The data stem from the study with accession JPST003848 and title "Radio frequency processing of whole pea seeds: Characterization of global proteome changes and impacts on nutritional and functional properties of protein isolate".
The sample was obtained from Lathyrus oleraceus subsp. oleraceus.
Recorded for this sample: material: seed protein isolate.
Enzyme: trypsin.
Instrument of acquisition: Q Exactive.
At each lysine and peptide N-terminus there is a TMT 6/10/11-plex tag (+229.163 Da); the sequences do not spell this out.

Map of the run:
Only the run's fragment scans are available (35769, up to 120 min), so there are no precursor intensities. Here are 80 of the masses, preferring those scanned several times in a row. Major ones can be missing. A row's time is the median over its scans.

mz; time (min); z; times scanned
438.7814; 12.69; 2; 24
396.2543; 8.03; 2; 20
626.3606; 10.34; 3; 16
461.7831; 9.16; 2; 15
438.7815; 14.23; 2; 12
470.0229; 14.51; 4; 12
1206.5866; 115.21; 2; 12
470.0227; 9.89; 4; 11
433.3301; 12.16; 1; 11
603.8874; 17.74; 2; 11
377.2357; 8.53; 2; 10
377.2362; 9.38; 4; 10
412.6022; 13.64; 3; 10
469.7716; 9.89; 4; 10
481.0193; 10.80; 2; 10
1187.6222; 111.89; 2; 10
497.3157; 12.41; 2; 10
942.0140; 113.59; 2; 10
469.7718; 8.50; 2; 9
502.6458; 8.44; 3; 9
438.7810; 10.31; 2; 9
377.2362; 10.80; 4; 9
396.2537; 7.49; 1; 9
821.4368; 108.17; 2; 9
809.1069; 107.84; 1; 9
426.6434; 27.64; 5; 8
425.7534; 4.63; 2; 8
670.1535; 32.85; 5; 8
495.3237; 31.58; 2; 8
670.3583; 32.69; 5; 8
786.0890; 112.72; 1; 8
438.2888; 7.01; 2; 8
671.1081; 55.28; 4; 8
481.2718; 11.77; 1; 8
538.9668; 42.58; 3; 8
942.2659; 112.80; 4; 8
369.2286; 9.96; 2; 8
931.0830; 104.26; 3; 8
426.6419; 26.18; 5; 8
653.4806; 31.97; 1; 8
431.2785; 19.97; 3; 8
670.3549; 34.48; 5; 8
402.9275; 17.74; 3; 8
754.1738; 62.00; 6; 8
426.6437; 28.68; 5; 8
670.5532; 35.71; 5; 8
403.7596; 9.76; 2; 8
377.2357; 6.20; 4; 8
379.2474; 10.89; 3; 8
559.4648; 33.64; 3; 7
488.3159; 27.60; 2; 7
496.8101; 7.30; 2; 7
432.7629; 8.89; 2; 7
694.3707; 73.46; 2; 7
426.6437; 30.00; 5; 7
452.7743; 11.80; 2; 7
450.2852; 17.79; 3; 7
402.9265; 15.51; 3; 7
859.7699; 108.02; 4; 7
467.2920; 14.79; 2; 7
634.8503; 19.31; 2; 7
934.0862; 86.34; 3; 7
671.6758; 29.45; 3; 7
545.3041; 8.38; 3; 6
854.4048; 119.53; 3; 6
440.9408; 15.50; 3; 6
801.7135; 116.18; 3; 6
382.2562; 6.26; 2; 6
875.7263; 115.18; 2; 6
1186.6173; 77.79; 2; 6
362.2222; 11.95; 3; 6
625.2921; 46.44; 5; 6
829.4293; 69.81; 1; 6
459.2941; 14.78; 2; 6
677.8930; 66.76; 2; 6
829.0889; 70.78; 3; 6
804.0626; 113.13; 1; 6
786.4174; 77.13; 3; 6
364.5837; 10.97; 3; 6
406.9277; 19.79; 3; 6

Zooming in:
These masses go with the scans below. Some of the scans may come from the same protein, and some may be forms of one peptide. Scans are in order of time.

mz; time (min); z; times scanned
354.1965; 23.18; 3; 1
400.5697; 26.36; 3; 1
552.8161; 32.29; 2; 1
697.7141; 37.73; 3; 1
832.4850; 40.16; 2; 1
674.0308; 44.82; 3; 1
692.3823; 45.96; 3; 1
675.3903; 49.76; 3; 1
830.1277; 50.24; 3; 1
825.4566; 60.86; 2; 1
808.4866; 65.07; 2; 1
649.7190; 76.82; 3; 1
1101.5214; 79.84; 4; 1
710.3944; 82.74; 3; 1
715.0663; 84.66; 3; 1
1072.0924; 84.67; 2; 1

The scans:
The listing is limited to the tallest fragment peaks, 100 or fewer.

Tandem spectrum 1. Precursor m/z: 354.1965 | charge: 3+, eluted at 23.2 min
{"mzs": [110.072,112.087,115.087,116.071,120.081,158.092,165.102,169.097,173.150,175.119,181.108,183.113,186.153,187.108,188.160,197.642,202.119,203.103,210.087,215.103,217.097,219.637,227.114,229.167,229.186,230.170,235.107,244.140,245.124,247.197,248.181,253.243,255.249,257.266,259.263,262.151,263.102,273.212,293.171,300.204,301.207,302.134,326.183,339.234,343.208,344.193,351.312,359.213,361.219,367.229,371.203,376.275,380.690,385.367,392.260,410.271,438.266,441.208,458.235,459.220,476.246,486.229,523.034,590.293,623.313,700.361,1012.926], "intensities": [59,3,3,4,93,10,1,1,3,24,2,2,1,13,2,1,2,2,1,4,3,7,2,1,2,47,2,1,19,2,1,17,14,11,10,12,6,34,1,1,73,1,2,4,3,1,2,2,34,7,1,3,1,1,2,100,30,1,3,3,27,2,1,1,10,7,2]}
Potential peptides:
1. AHFDVSR | secure
Protein: Alpha-galactosidase (KIW84_052758, A0A9D4WSZ9)
Annotation: {"175.12": "y1", "262.15": "y2", "361.22": "y3", "476.25": "y4", "623.31": "y5", "380.69": "y6++", "301.21": "b1", "438.27": "b2", "219.64": "b2++", "293.17": "b3++", "700.36": "b4", "158.09": "y1-NH3", "244.14": "y2-H2O", "245.12": "y2-NH3", "343.21": "y3-H2O", "344.19": "y3-NH3", "458.24": "y4-H2O", "459.22": "y4-NH3", "273.21": "a1", "410.27": "a2", "169.10": "internal VS-H2O", "187.11": "internal VS", "215.10": "internal DV", "235.11": "internal FD-CO", "263.10": "internal FD", "302.13": "internal DVS", "110.07": "Imm-H", "112.09": "Imm-R-NH3", "120.08": "Imm-F", "230.17": "whole tag"}

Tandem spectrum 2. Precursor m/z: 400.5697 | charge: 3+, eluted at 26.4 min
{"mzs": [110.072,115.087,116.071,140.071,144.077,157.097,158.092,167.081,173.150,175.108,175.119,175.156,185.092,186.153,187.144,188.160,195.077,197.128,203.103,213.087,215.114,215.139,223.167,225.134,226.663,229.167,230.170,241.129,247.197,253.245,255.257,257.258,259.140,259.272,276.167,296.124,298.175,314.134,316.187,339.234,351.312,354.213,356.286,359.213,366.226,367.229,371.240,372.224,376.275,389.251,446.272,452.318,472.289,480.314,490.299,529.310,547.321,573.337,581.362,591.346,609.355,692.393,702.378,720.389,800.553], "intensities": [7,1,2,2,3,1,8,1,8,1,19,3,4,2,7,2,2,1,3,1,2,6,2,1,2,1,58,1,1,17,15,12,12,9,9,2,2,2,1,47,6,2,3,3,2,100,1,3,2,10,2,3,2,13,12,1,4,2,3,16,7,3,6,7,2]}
Potential peptides:
1. HIETTLTR | secure
Protein: Stromal 70 kDa heat shock-related protein, chloroplastic (HSP70, Q02028)
Annotation: {"175.12": "y1", "276.17": "y2", "389.25": "y3", "490.30": "y4", "591.35": "y5", "720.39": "y6", "367.23": "b1", "480.31": "b2", "609.36": "b3", "158.09": "y1-NH3", "259.14": "y2-NH3", "371.24": "y3-H2O", "372.22": "y3-NH3", "472.29": "y4-H2O", "573.34": "y5-H2O", "702.38": "y6-H2O", "692.39": "b4-H2O", "339.23": "a1", "452.32": "a2", "581.36": "a3", "175.11": "internal TT-CO", "185.09": "internal TT-H2O", "187.14": "internal TL-CO", "197.13": "internal TL-H2O", "203.10": "internal TT", "215.14": "internal TL", "298.18": "internal TTL-H2O", "316.19": "internal TTL", "110.07": "Imm-H", "230.17": "whole tag"}

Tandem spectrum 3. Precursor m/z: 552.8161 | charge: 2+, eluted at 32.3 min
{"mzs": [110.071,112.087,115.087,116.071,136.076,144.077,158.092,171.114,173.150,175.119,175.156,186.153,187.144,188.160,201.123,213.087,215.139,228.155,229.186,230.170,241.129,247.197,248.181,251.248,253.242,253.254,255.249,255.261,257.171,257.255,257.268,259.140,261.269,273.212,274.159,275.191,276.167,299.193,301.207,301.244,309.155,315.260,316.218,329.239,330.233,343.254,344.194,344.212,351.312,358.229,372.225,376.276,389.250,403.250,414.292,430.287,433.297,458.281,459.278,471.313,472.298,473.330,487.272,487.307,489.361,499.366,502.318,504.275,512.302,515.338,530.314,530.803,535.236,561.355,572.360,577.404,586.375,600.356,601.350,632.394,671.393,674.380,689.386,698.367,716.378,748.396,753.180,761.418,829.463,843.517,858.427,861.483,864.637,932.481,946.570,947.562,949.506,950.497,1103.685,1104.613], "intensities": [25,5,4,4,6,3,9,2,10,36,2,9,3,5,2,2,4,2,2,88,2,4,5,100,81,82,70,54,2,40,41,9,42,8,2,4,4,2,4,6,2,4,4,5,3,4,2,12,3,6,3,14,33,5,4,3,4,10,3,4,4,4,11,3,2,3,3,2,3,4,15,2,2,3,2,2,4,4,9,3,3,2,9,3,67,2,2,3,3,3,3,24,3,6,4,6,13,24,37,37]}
Potential peptides:
1. NSVADLTR | secure
Protein: Nucleolar protein 56 (KIW84_042020, A0A9D5AQ24)
Annotation: {"175.12": "y1", "276.17": "y2", "389.25": "y3", "504.28": "y4", "674.38": "y6", "761.42": "y7", "344.21": "b1", "530.31": "b3", "601.35": "b4", "716.38": "b5", "829.46": "b6", "158.09": "y1-NH3", "259.14": "y2-NH3", "372.23": "y3-NH3", "512.30": "b3-H2O", "698.37": "b5-H2O", "316.22": "a1", "403.25": "a2", "502.32": "a3", "112.09": "Imm-R-NH3", "230.17": "whole tag"}

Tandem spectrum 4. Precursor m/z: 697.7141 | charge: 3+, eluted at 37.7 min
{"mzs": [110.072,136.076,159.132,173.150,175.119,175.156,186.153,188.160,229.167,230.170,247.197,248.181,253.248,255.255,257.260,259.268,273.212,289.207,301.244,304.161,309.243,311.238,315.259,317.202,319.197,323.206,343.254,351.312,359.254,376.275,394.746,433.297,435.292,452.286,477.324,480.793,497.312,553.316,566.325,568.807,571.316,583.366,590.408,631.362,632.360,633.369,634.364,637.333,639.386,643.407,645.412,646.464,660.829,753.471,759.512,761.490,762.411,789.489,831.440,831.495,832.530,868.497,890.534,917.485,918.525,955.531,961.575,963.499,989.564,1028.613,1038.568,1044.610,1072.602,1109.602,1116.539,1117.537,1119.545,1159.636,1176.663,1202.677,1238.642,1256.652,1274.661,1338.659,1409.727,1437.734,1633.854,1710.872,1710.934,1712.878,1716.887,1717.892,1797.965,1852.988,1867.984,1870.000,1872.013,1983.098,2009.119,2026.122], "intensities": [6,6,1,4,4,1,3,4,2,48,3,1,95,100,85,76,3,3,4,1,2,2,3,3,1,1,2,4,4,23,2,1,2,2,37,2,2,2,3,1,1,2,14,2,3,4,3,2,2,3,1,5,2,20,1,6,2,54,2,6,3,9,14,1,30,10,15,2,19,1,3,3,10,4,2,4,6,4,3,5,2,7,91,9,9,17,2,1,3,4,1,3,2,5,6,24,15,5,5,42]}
Potential peptides:
1. SKDEAM[+15.9949]SDYITK | secure
Protein: ACB domain-containing protein (KIW84_024132, A0A9D4YET4)
Annotation: {"376.28": "y1", "477.32": "y2", "590.41": "y3", "753.47": "y4", "868.50": "y5", "955.53": "y6", "317.20": "b1", "789.49": "b3", "918.53": "b4", "989.56": "b5", "568.81": "b6++", "1338.66": "b8", "1038.57": "y7-CH4SO", "1109.60": "y8-CH4SO", "1238.64": "y9-CH4SO", "1710.93": "y11-CH4SO", "1072.60": "b6-CH4SO", "1159.64": "b7-CH4SO", "1274.66": "b8-CH4SO", "660.83": "b8-H2O++", "1437.73": "b9-CH4SO", "289.21": "a1", "646.46": "a2", "761.49": "a3", "890.53": "a4", "961.58": "a5", "136.08": "Imm-Y", "230.17": "whole tag"}

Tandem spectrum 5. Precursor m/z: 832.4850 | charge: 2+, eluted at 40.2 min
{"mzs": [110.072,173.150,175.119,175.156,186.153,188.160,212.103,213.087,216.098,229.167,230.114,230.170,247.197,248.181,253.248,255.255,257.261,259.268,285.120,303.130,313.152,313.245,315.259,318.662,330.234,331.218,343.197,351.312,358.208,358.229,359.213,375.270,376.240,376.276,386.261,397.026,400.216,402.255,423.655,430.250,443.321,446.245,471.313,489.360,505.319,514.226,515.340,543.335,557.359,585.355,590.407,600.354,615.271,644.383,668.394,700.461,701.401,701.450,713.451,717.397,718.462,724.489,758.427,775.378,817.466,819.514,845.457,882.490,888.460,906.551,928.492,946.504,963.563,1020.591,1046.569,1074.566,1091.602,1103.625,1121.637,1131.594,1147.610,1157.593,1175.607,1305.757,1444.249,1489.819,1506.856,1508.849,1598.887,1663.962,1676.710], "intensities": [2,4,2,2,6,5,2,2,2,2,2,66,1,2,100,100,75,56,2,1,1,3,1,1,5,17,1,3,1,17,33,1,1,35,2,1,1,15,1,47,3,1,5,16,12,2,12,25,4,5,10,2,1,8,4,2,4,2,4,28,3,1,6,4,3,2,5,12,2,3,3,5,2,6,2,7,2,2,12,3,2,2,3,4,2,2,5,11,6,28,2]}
Potential peptides:
1. EAITGGSTQTIK | secure
Protein: Stromal 70 kDa heat shock-related protein, chloroplastic (HSP70, Q02028)
Annotation: {"376.28": "y1", "489.36": "y2", "590.41": "y3", "718.46": "y4", "819.51": "y5", "906.55": "y6", "963.56": "y7", "1020.59": "y8", "1121.64": "y9", "1305.76": "y11", "359.21": "b1", "430.25": "b2", "543.34": "b3", "644.38": "b4", "701.40": "b5", "758.43": "b6", "845.46": "b7", "946.50": "b8", "1074.57": "b9", "1175.61": "b10", "700.46": "y4-H2O", "1103.63": "y9-H2O", "928.49": "b8-H2O", "1157.59": "b10-H2O", "331.22": "a1", "402.26": "a2", "515.34": "a3", "817.47": "a7", "1046.57": "a9", "1147.61": "a10", "1663.96": "parent", "216.10": "internal TGG", "303.13": "internal TGGS", "343.20": "internal QTI", "230.17": "whole tag"}

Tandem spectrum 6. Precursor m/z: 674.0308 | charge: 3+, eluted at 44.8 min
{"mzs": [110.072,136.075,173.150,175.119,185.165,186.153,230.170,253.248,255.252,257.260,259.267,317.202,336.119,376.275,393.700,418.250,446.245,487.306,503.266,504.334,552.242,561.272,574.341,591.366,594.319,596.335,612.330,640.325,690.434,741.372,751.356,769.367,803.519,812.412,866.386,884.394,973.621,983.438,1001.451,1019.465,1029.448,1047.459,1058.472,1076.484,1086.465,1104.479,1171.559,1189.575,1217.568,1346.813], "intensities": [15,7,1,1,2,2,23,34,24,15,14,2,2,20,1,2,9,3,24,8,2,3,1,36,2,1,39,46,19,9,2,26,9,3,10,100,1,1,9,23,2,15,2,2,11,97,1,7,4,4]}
Potential peptides:
1. SEGHEDYGLLVSQK | secure
Protein: Calnexin homolog (KIW84_071049, A0A9D4ZT44)
Annotation: {"376.28": "y1", "504.33": "y2", "591.37": "y3", "690.43": "y4", "803.52": "y5", "973.62": "y7", "317.20": "b1", "446.25": "b2", "503.27": "b3", "640.33": "b4", "769.37": "b5", "884.39": "b6", "1047.46": "b7", "1104.48": "b8", "1217.57": "b9", "487.31": "y2-NH3", "574.34": "y3-NH3", "751.36": "b5-H2O", "866.39": "b6-H2O", "1029.45": "b7-H2O", "1086.47": "b8-H2O", "418.25": "a2", "612.33": "a4", "741.37": "a5", "1019.47": "a7", "1076.48": "a8", "1189.58": "a9", "336.12": "internal DYG", "110.07": "Imm-H", "136.08": "Imm-Y", "230.17": "whole tag"}

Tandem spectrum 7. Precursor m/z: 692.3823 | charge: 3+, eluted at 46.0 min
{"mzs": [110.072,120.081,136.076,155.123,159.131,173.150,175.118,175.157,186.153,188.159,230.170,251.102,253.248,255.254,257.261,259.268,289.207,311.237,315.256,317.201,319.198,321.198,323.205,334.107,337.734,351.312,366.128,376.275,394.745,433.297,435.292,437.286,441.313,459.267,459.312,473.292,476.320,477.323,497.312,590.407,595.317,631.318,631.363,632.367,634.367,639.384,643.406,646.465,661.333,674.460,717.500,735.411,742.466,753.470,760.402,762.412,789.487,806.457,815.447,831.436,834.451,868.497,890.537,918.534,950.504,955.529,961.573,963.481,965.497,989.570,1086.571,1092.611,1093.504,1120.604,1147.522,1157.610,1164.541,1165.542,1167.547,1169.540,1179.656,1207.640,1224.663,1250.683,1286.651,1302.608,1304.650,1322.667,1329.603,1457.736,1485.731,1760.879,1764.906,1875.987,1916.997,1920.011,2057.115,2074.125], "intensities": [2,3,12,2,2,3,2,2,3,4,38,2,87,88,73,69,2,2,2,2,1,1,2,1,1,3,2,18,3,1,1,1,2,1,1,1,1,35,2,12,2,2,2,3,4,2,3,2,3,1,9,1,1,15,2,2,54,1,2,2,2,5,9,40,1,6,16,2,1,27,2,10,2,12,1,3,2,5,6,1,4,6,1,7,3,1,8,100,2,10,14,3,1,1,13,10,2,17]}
Compared with scan 4, this peptide measures about 16.00 Da lighter. Shared peaks include scan 4's b4, b5, y1, y2, y3, y4, y5 and y6. Moved by the same mass: that scan's b8 to 1322.67.
Potential peptides:
1. SKDEAMSDYITK | secure
Protein: ACB domain-containing protein (KIW84_024132, A0A9D4YET4)
Annotation: {"376.28": "y1", "477.32": "y2", "590.41": "y3", "753.47": "y4", "868.50": "y5", "955.53": "y6", "1086.57": "y7", "1157.61": "y8", "1286.65": "y9", "317.20": "b1", "674.46": "b2", "337.73": "b2++", "789.49": "b3", "918.53": "b4", "989.57": "b5", "1120.60": "b6", "1207.64": "b7", "1322.67": "b8", "1485.73": "b9", "459.31": "y2-H2O", "595.32": "b7-H2O++", "1304.65": "b8-H2O", "289.21": "a1", "646.47": "a2", "890.54": "a4", "961.57": "a5", "1092.61": "a6", "1457.74": "a9", "334.11": "internal MSD", "366.13": "internal SDY", "473.29": "internal KD", "136.08": "Imm-Y", "230.17": "whole tag"}

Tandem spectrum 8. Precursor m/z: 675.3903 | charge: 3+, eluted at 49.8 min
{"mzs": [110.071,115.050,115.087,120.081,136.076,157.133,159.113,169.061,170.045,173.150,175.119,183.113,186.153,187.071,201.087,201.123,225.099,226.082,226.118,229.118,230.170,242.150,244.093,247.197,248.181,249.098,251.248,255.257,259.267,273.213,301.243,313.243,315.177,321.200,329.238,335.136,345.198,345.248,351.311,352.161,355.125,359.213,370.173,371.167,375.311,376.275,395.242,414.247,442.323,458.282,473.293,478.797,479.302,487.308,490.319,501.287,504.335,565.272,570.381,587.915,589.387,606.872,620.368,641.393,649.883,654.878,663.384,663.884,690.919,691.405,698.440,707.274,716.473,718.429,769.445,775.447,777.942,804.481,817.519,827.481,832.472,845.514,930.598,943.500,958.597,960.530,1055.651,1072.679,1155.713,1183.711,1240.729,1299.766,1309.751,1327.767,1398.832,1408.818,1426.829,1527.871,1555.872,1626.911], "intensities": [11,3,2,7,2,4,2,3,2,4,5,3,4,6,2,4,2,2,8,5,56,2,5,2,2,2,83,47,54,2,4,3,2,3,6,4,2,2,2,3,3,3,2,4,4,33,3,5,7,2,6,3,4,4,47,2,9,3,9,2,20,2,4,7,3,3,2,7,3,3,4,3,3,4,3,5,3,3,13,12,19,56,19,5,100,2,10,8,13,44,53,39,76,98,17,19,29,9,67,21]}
Potential peptides:
1. VLQQEVESLQHQK | probable
Protein: NAB domain-containing protein (KIW84_070753, A0A9D4VIP6)
Annotation: {"376.28": "y1", "504.34": "y2", "641.39": "y3", "321.20": "y3++", "769.45": "y4", "329.24": "b1", "442.32": "b2", "570.38": "b3", "698.44": "b4", "827.48": "b5", "487.31": "y2-NH3", "301.24": "a1", "110.07": "Imm-H", "230.17": "whole tag"}

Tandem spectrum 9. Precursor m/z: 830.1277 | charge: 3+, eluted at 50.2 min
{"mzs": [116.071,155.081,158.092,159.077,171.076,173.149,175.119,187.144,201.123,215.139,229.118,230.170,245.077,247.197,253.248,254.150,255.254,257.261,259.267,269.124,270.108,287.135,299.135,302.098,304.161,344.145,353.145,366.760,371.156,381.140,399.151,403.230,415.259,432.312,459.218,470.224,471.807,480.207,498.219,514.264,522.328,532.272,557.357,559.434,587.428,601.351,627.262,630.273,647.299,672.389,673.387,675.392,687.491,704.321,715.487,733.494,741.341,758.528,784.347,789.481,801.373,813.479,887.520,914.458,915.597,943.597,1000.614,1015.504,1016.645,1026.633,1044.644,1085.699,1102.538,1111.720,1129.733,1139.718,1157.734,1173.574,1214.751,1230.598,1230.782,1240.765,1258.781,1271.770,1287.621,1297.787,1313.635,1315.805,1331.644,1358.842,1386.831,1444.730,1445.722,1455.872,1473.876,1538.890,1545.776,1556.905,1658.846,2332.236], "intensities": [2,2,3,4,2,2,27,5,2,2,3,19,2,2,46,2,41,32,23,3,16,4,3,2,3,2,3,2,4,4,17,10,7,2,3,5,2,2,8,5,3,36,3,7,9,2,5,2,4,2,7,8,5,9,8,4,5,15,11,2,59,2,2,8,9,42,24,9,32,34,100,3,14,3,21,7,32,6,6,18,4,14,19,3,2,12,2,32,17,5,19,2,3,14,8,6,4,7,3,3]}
Potential peptides:
1. KQDITITGASTLPGDEVER | secure
Protein: Stromal 70 kDa heat shock-related protein, chloroplastic (HSP70, Q02028)
Annotation: {"175.12": "y1", "304.16": "y2", "403.23": "y3", "532.27": "y4", "647.30": "y5", "704.32": "y6", "801.37": "y7", "914.46": "y8", "1015.50": "y9", "1102.54": "y10", "1173.57": "y11", "1230.60": "y12", "1331.64": "y13", "1444.73": "y14", "1545.78": "y15", "1658.85": "y16", "587.43": "b1", "715.49": "b2", "943.60": "b4", "1044.64": "b5", "1157.73": "b6", "1258.78": "b7", "1315.81": "b8", "1386.83": "b9", "1473.88": "b10", "158.09": "y1-NH3", "287.14": "y2-NH3", "514.26": "y4-H2O", "630.27": "y5-NH3", "784.35": "y7-NH3", "1313.64": "y13-H2O", "1026.63": "b5-H2O", "1139.72": "b6-H2O", "1240.77": "b7-H2O", "1297.79": "b8-H2O", "1556.91": "b11-H2O", "559.43": "a1", "687.49": "a2", "915.60": "a4", "1016.65": "a5", "1129.73": "a6", "1230.78": "a7", "1358.84": "a9", "155.08": "internal PG", "159.08": "internal TG", "187.14": "internal IT-CO", "201.12": "internal DI-CO", "215.14": "internal IT", "229.12": "internal DI", "245.08": "internal DE", "270.11": "internal PGD", "302.10": "internal GDE", "344.15": "internal DEV", "399.15": "internal PGDE", "498.22": "internal PGDEV", "627.26": "internal PGDEVE", "230.17": "whole tag", "1445.72": "y14 isotope"}

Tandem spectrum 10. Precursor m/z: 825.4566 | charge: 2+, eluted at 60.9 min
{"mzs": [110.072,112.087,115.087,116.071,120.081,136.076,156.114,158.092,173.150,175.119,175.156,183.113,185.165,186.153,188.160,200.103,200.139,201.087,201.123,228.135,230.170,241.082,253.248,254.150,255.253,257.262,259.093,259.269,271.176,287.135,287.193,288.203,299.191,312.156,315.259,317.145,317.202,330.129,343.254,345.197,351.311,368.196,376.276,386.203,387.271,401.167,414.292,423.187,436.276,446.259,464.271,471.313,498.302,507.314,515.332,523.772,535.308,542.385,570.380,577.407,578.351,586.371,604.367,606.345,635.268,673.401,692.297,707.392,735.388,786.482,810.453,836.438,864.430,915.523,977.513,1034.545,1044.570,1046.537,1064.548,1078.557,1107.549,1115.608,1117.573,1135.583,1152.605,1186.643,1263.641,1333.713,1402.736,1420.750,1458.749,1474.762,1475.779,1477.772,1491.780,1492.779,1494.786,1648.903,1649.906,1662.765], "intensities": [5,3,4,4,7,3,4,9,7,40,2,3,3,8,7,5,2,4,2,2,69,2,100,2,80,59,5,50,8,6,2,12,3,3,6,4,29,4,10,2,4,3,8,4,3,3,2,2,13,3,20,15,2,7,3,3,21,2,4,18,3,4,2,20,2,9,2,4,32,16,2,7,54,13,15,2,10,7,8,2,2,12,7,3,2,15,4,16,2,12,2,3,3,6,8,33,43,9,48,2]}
Potential peptides:
1. SFAAEEISAQVLR | secure
Protein: Stromal 70 kDa heat shock-related protein, chloroplastic (HSP70, Q02028)
Annotation: {"175.12": "y1", "288.20": "y2", "387.27": "y3", "515.33": "y4", "586.37": "y5", "673.40": "y6", "786.48": "y7", "915.52": "y8", "1044.57": "y9", "1115.61": "y10", "1186.64": "y11", "1333.71": "y12", "317.20": "b1", "464.27": "b2", "535.31": "b3", "606.35": "b4", "735.39": "b5", "864.43": "b6", "977.51": "b7", "1064.55": "b8", "1135.58": "b9", "1263.64": "b10", "158.09": "y1-NH3", "271.18": "y2-NH3", "498.30": "y4-NH3", "446.26": "b2-H2O", "1046.54": "b8-H2O", "1117.57": "b9-H2O", "436.28": "a2", "507.31": "a3", "578.35": "a4", "707.39": "a5", "836.44": "a6", "1649.91": "parent", "287.14": "internal SAQ", "330.13": "internal AEE", "386.20": "internal SAQV", "401.17": "internal AAEE", "112.09": "Imm-R-NH3", "120.08": "Imm-F", "230.17": "whole tag"}

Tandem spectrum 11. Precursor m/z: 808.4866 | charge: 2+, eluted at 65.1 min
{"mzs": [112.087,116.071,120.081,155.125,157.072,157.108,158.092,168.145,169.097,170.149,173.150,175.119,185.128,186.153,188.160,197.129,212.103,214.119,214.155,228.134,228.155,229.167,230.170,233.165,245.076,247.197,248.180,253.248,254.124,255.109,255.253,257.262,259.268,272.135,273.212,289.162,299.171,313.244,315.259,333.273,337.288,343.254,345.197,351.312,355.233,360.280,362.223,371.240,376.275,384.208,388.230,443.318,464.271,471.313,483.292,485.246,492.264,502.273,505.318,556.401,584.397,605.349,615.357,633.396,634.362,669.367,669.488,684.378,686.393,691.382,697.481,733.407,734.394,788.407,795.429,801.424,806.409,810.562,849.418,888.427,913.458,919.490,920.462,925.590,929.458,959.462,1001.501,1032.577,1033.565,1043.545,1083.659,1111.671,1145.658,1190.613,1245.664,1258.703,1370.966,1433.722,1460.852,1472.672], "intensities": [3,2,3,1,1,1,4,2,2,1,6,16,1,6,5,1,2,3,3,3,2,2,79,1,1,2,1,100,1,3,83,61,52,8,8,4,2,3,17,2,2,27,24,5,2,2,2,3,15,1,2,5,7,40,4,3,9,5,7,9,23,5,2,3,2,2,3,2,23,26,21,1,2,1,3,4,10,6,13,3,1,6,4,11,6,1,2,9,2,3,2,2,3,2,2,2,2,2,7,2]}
Potential peptides:
1. LQILIDGEEK | secure
Protein: Calnexin homolog (KIW84_071049, A0A9D4ZT44)
Annotation: {"376.28": "y1", "505.32": "y2", "634.36": "y3", "691.38": "y4", "806.41": "y5", "919.49": "y6", "1032.58": "y7", "1145.66": "y8", "343.25": "b1", "471.31": "b2", "584.40": "b3", "697.48": "b4", "810.56": "b5", "925.59": "b6", "315.26": "a1", "443.32": "a2", "556.40": "a3", "669.49": "a4", "355.23": "internal QIL", "230.17": "whole tag"}

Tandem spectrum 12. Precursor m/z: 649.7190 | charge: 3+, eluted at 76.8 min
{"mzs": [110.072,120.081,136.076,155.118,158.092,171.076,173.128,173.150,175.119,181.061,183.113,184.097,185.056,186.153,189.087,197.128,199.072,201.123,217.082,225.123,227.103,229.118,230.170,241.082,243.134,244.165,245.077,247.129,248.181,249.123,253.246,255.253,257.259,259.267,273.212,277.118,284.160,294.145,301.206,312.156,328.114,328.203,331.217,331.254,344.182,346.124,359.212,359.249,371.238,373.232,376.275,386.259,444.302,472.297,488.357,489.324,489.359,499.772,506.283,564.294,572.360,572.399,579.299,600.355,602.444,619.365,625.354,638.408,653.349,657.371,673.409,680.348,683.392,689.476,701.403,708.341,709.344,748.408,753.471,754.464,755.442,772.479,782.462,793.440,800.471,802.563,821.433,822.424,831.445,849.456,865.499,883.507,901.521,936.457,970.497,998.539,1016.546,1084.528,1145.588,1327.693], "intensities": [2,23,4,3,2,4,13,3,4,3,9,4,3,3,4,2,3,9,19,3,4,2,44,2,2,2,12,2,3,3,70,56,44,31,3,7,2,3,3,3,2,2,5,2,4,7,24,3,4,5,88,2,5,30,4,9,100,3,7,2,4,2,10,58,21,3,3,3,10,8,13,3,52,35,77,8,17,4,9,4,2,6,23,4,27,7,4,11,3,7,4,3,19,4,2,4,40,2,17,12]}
Potential peptides:
1. ELQTVTDELSILK | secure
Protein: NAB domain-containing protein (KIW84_070753, A0A9D4VIP6)
Annotation: {"376.28": "y1", "489.36": "y2", "602.44": "y3", "689.48": "y4", "802.56": "y5", "359.21": "b1", "472.30": "b2", "600.36": "b3", "701.40": "b4", "800.47": "b5", "901.52": "b6", "1016.55": "b7", "1145.59": "b8", "359.25": "y1-NH3", "683.39": "b4-H2O", "782.46": "b5-H2O", "883.51": "b6-H2O", "998.54": "b7-H2O", "1327.69": "b10-H2O", "331.22": "a1", "444.30": "a2", "572.36": "a3", "673.41": "a4", "772.48": "a5", "173.13": "internal TV-CO", "183.11": "internal TV-H2O", "189.09": "internal TD-CO", "199.07": "internal TD-H2O", "201.12": "internal TV", "217.08": "internal TD", "225.12": "internal EL-H2O", "243.13": "internal EL", "245.08": "internal DE", "328.11": "internal TDE-H2O", "346.12": "internal TDE", "230.17": "whole tag"}

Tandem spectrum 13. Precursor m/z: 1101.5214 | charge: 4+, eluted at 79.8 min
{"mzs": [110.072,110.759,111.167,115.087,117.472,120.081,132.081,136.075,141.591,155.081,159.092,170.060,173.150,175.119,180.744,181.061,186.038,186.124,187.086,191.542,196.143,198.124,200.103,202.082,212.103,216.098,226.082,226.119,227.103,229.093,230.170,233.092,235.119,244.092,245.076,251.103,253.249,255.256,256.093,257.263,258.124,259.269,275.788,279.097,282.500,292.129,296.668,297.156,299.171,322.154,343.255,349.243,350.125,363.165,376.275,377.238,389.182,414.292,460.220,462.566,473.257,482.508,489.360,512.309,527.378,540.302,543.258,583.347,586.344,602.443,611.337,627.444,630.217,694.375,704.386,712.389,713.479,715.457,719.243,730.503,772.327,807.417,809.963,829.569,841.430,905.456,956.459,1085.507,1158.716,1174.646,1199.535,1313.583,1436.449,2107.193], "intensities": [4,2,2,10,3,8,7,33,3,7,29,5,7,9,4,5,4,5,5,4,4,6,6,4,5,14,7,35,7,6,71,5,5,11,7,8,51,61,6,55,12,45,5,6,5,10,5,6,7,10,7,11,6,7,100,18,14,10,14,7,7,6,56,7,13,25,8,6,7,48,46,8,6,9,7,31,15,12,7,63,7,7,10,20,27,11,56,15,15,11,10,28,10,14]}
Potential peptides:
1. FYATEDENNSSQDYDGTAWYQAPQYATNNVQLLK | probable
Protein: CUE domain-containing protein (KIW84_060836, A0A9D4W2E5)
Annotation: {"376.28": "y1", "489.36": "y2", "602.44": "y3", "730.50": "y4", "829.57": "y5", "1158.72": "y8", "377.24": "b1", "540.30": "b2", "611.34": "b3", "712.39": "b4", "841.43": "b5", "956.46": "b6", "1085.51": "b7", "1199.54": "b8", "1313.58": "b9", "713.48": "y4-NH3", "694.38": "b4-H2O", "349.24": "a1", "512.31": "a2", "583.35": "a3", "198.12": "internal PQ-CO", "200.10": "internal QA", "202.08": "internal NS", "216.10": "internal SQ", "226.08": "internal EN-H2O", "226.12": "internal PQ", "229.09": "internal NN", "244.09": "internal EN", "245.08": "internal ED", "251.10": "internal DY-CO", "258.12": "internal AW", "279.10": "internal DY", "292.13": "internal YQ", "297.16": "internal QAP", "363.17": "internal YQA", "389.18": "internal PQY", "460.22": "internal YQAP", "120.08": "Imm-F", "136.08": "Imm-Y", "159.09": "Imm-W", "230.17": "whole tag"}

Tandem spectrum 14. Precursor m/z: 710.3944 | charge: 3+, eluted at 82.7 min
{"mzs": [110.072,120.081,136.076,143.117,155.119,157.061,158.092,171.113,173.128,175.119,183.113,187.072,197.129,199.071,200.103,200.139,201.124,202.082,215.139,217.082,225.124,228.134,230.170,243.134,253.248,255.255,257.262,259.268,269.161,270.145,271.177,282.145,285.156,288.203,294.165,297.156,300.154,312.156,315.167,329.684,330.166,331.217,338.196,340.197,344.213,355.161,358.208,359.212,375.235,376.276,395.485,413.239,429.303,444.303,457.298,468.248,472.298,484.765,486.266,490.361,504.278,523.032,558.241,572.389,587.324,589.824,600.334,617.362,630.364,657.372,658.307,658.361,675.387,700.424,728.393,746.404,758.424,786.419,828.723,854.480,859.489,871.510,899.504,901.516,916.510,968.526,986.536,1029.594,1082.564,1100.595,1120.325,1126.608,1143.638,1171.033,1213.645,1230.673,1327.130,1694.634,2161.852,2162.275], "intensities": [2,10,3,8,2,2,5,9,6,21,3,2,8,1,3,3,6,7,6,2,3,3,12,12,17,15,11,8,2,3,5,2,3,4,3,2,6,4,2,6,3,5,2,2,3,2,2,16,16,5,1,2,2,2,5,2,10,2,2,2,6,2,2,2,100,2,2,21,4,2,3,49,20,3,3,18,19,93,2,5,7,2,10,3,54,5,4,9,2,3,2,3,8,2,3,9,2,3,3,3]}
Potential peptides:
1. ELDAQISNLGLELESLR | secure
Protein: NAB domain-containing protein (KIW84_070753, A0A9D4VIP6)
Annotation: {"175.12": "y1", "288.20": "y2", "375.24": "y3", "504.28": "y4", "617.36": "y5", "746.40": "y6", "859.49": "y7", "916.51": "y8", "1029.59": "y9", "1143.64": "y10", "1230.67": "y11", "359.21": "b1", "472.30": "b2", "587.32": "b3", "658.36": "b4", "786.42": "b5", "899.50": "b6", "986.54": "b7", "158.09": "y1-NH3", "271.18": "y2-NH3", "358.21": "y3-NH3", "486.27": "y4-H2O", "600.33": "y5-NH3", "728.39": "y6-H2O", "1126.61": "y10-NH3", "968.53": "b7-H2O", "1082.56": "b8-H2O", "331.22": "a1", "444.30": "a2", "630.36": "a4", "758.42": "a5", "871.51": "a6", "143.12": "internal LG-CO", "171.11": "internal LG", "173.13": "internal IS-CO", "183.11": "internal IS-H2O", "187.07": "internal DA", "199.07": "internal ES-H2O", "200.10": "internal AQ", "200.14": "internal NL-CO", "201.12": "internal IS", "202.08": "internal SN", "215.14": "internal LE-CO", "217.08": "internal ES", "225.12": "internal LE-H2O", "228.13": "internal NL", "243.13": "internal LE", "285.16": "internal NLG", "297.16": "internal ISN-H2O", "300.15": "internal LDA", "312.16": "internal LES-H2O", "315.17": "internal ISN", "330.17": "internal LES", "413.24": "internal LGLE", "230.17": "whole tag"}

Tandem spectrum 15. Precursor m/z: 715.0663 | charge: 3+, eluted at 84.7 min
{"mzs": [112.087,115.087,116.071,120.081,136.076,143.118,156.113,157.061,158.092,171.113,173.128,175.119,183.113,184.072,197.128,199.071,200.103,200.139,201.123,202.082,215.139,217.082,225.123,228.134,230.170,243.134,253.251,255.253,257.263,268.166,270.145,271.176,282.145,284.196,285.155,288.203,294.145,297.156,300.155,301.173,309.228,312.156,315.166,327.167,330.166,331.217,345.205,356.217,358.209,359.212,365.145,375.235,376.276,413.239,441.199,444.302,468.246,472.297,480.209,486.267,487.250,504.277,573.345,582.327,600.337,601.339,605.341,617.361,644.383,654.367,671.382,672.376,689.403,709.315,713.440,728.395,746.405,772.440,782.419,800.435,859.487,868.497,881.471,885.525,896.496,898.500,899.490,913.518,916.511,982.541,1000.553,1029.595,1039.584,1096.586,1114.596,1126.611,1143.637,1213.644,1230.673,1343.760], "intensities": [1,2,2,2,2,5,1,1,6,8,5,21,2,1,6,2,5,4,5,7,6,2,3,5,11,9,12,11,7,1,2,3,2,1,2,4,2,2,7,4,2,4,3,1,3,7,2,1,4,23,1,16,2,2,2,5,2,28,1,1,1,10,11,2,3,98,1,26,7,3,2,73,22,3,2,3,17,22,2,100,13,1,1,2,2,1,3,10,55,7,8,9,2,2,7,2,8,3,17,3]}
Potential peptides:
1. ELEAQISNLGLELESLR | secure
Protein: NAB domain-containing protein (KIW84_070753, A0A9D4VIP6)
Annotation: {"175.12": "y1", "288.20": "y2", "375.24": "y3", "504.28": "y4", "617.36": "y5", "746.41": "y6", "859.49": "y7", "916.51": "y8", "1029.60": "y9", "1143.64": "y10", "1230.67": "y11", "1343.76": "y12", "359.21": "b1", "472.30": "b2", "601.34": "b3", "672.38": "b4", "800.44": "b5", "913.52": "b6", "1000.55": "b7", "1114.60": "b8", "158.09": "y1-NH3", "271.18": "y2-NH3", "358.21": "y3-NH3", "486.27": "y4-H2O", "487.25": "y4-NH3", "600.34": "y5-NH3", "728.40": "y6-H2O", "898.50": "y8-H2O", "899.49": "y8-NH3", "1126.61": "y10-NH3", "1213.64": "y11-NH3", "654.37": "b4-H2O", "782.42": "b5-H2O", "896.50": "b6-NH3", "982.54": "b7-H2O", "1096.59": "b8-H2O", "331.22": "a1", "444.30": "a2", "573.35": "a3", "644.38": "a4", "772.44": "a5", "885.53": "a6", "143.12": "internal LG-CO", "171.11": "internal LG", "173.13": "internal IS-CO", "183.11": "internal IS-H2O", "184.07": "internal SN-H2O", "199.07": "internal ES-H2O", "200.10": "internal AQ", "200.14": "internal NL-CO", "201.12": "internal IS", "202.08": "internal SN", "215.14": "internal LE-CO", "217.08": "internal ES", "225.12": "internal LE-H2O", "228.13": "internal NL", "243.13": "internal LE", "282.15": "internal GLE-H2O", "284.20": "internal LGL", "285.16": "internal NLG", "297.16": "internal ISN-H2O", "300.16": "internal GLE", "312.16": "internal LES-H2O", "315.17": "internal ISN", "330.17": "internal LES", "356.22": "internal LEL", "413.24": "internal LGLE", "112.09": "Imm-R-NH3", "230.17": "whole tag"}

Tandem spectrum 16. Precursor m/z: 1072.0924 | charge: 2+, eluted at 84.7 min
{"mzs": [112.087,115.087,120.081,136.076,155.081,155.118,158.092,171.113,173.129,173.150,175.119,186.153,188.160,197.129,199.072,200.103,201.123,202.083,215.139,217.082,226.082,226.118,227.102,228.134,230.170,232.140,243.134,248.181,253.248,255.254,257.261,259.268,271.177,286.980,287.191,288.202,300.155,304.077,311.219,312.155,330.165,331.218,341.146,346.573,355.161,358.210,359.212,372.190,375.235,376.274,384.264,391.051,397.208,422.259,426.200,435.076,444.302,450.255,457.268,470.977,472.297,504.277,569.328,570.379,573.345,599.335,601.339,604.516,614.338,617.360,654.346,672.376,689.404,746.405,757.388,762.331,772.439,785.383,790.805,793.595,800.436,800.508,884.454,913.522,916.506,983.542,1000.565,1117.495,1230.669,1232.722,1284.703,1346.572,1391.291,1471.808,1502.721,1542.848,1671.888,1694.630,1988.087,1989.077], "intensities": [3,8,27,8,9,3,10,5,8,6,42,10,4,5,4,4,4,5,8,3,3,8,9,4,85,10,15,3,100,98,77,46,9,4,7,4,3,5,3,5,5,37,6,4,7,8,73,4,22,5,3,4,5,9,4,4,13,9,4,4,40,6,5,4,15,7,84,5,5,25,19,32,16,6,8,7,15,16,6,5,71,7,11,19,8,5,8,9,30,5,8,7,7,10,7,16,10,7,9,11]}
Same neutral mass as scan 15, in a different charge state and at about the same time. Recurring here: scan 15's y1, y2, y3, y4, y5, y6, y8 and y11.
Potential peptides:
1. ELEAQISNLGLELESLR | secure
Protein: NAB domain-containing protein (KIW84_070753, A0A9D4VIP6)
Annotation: {"175.12": "y1", "288.20": "y2", "375.24": "y3", "504.28": "y4", "617.36": "y5", "746.41": "y6", "916.51": "y8", "1230.67": "y11", "1471.81": "y13", "1542.85": "y14", "1671.89": "y15", "359.21": "b1", "472.30": "b2", "601.34": "b3", "672.38": "b4", "800.44": "b5", "913.52": "b6", "1284.70": "b10", "158.09": "y1-NH3", "271.18": "y2-NH3", "358.21": "y3-NH3", "331.22": "a1", "444.30": "a2", "573.35": "a3", "772.44": "a5", "171.11": "internal LG", "173.13": "internal IS-CO", "199.07": "internal ES-H2O", "200.10": "internal AQ", "201.12": "internal IS", "202.08": "internal SN", "215.14": "internal LE-CO", "217.08": "internal ES", "228.13": "internal NL", "243.13": "internal LE", "300.16": "internal GLE", "312.16": "internal LES-H2O", "330.17": "internal LES", "372.19": "internal SNLG", "112.09": "Imm-R-NH3", "230.17": "whole tag"}

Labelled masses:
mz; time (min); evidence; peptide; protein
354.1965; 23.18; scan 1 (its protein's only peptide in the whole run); AHFDVSR; Alpha-galactosidase (A0A9D4WSZ9) (rests on one peptide)
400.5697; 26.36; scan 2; HIETTLTR; HSP70
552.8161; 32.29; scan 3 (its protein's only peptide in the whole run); NSVADLTR; Nucleolar protein 56 (A0A9D5AQ24) (rests on one peptide)
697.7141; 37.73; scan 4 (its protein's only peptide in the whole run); SKDEAM[+15.9949]SDYITK; ACB domain-containing protein (A0A9D4YET4) (rests on one peptide)
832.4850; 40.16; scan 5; EAITGGSTQTIK; HSP70
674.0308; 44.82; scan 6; SEGHEDYGLLVSQK; Calnexin homolog (A0A9D4ZT44)
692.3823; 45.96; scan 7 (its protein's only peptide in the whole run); SKDEAMSDYITK; ACB domain-containing protein (A0A9D4YET4) (rests on one peptide)
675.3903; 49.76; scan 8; VLQQEVESLQHQK; NAB domain-containing protein (A0A9D4VIP6)
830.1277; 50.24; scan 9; KQDITITGASTLPGDEVER; HSP70
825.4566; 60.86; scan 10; SFAAEEISAQVLR; HSP70
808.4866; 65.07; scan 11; LQILIDGEEK; Calnexin homolog (A0A9D4ZT44)
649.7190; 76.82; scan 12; ELQTVTDELSILK; NAB domain-containing protein (A0A9D4VIP6)
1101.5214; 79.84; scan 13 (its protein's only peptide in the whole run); FYATEDENNSSQDYDGTAWYQAPQYATNNVQLLK; CUE domain-containing protein (A0A9D4W2E5) (rests on one peptide)
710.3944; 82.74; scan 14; ELDAQISNLGLELESLR; NAB domain-containing protein (A0A9D4VIP6)
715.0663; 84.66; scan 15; ELEAQISNLGLELESLR; NAB domain-containing protein (A0A9D4VIP6)
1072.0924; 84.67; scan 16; ELEAQISNLGLELESLR; NAB domain-containing protein (A0A9D4VIP6)

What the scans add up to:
- Scans 2, 5, 9 and 10: 4 peptides of Stromal 70 kDa heat shock-related protein, chloroplastic (HSP70, Q02028). These scans cover residues 175-187, 356-363, 557-575 and 635-646 of its 706 residues.
- Scans 6 and 11: 2 peptides of Calnexin homolog (KIW84_071049, A0A9D4ZT44). These scans cover residues 66-79 and 199-208 of its 539 residues.
- Scans 8, 12, 14, 15 and 16: 4 peptides of NAB domain-containing protein (KIW84_070753, A0A9D4VIP6). These scans cover residues 276-288, 438-454, 502-518 and 821-833 of its 1613 residues.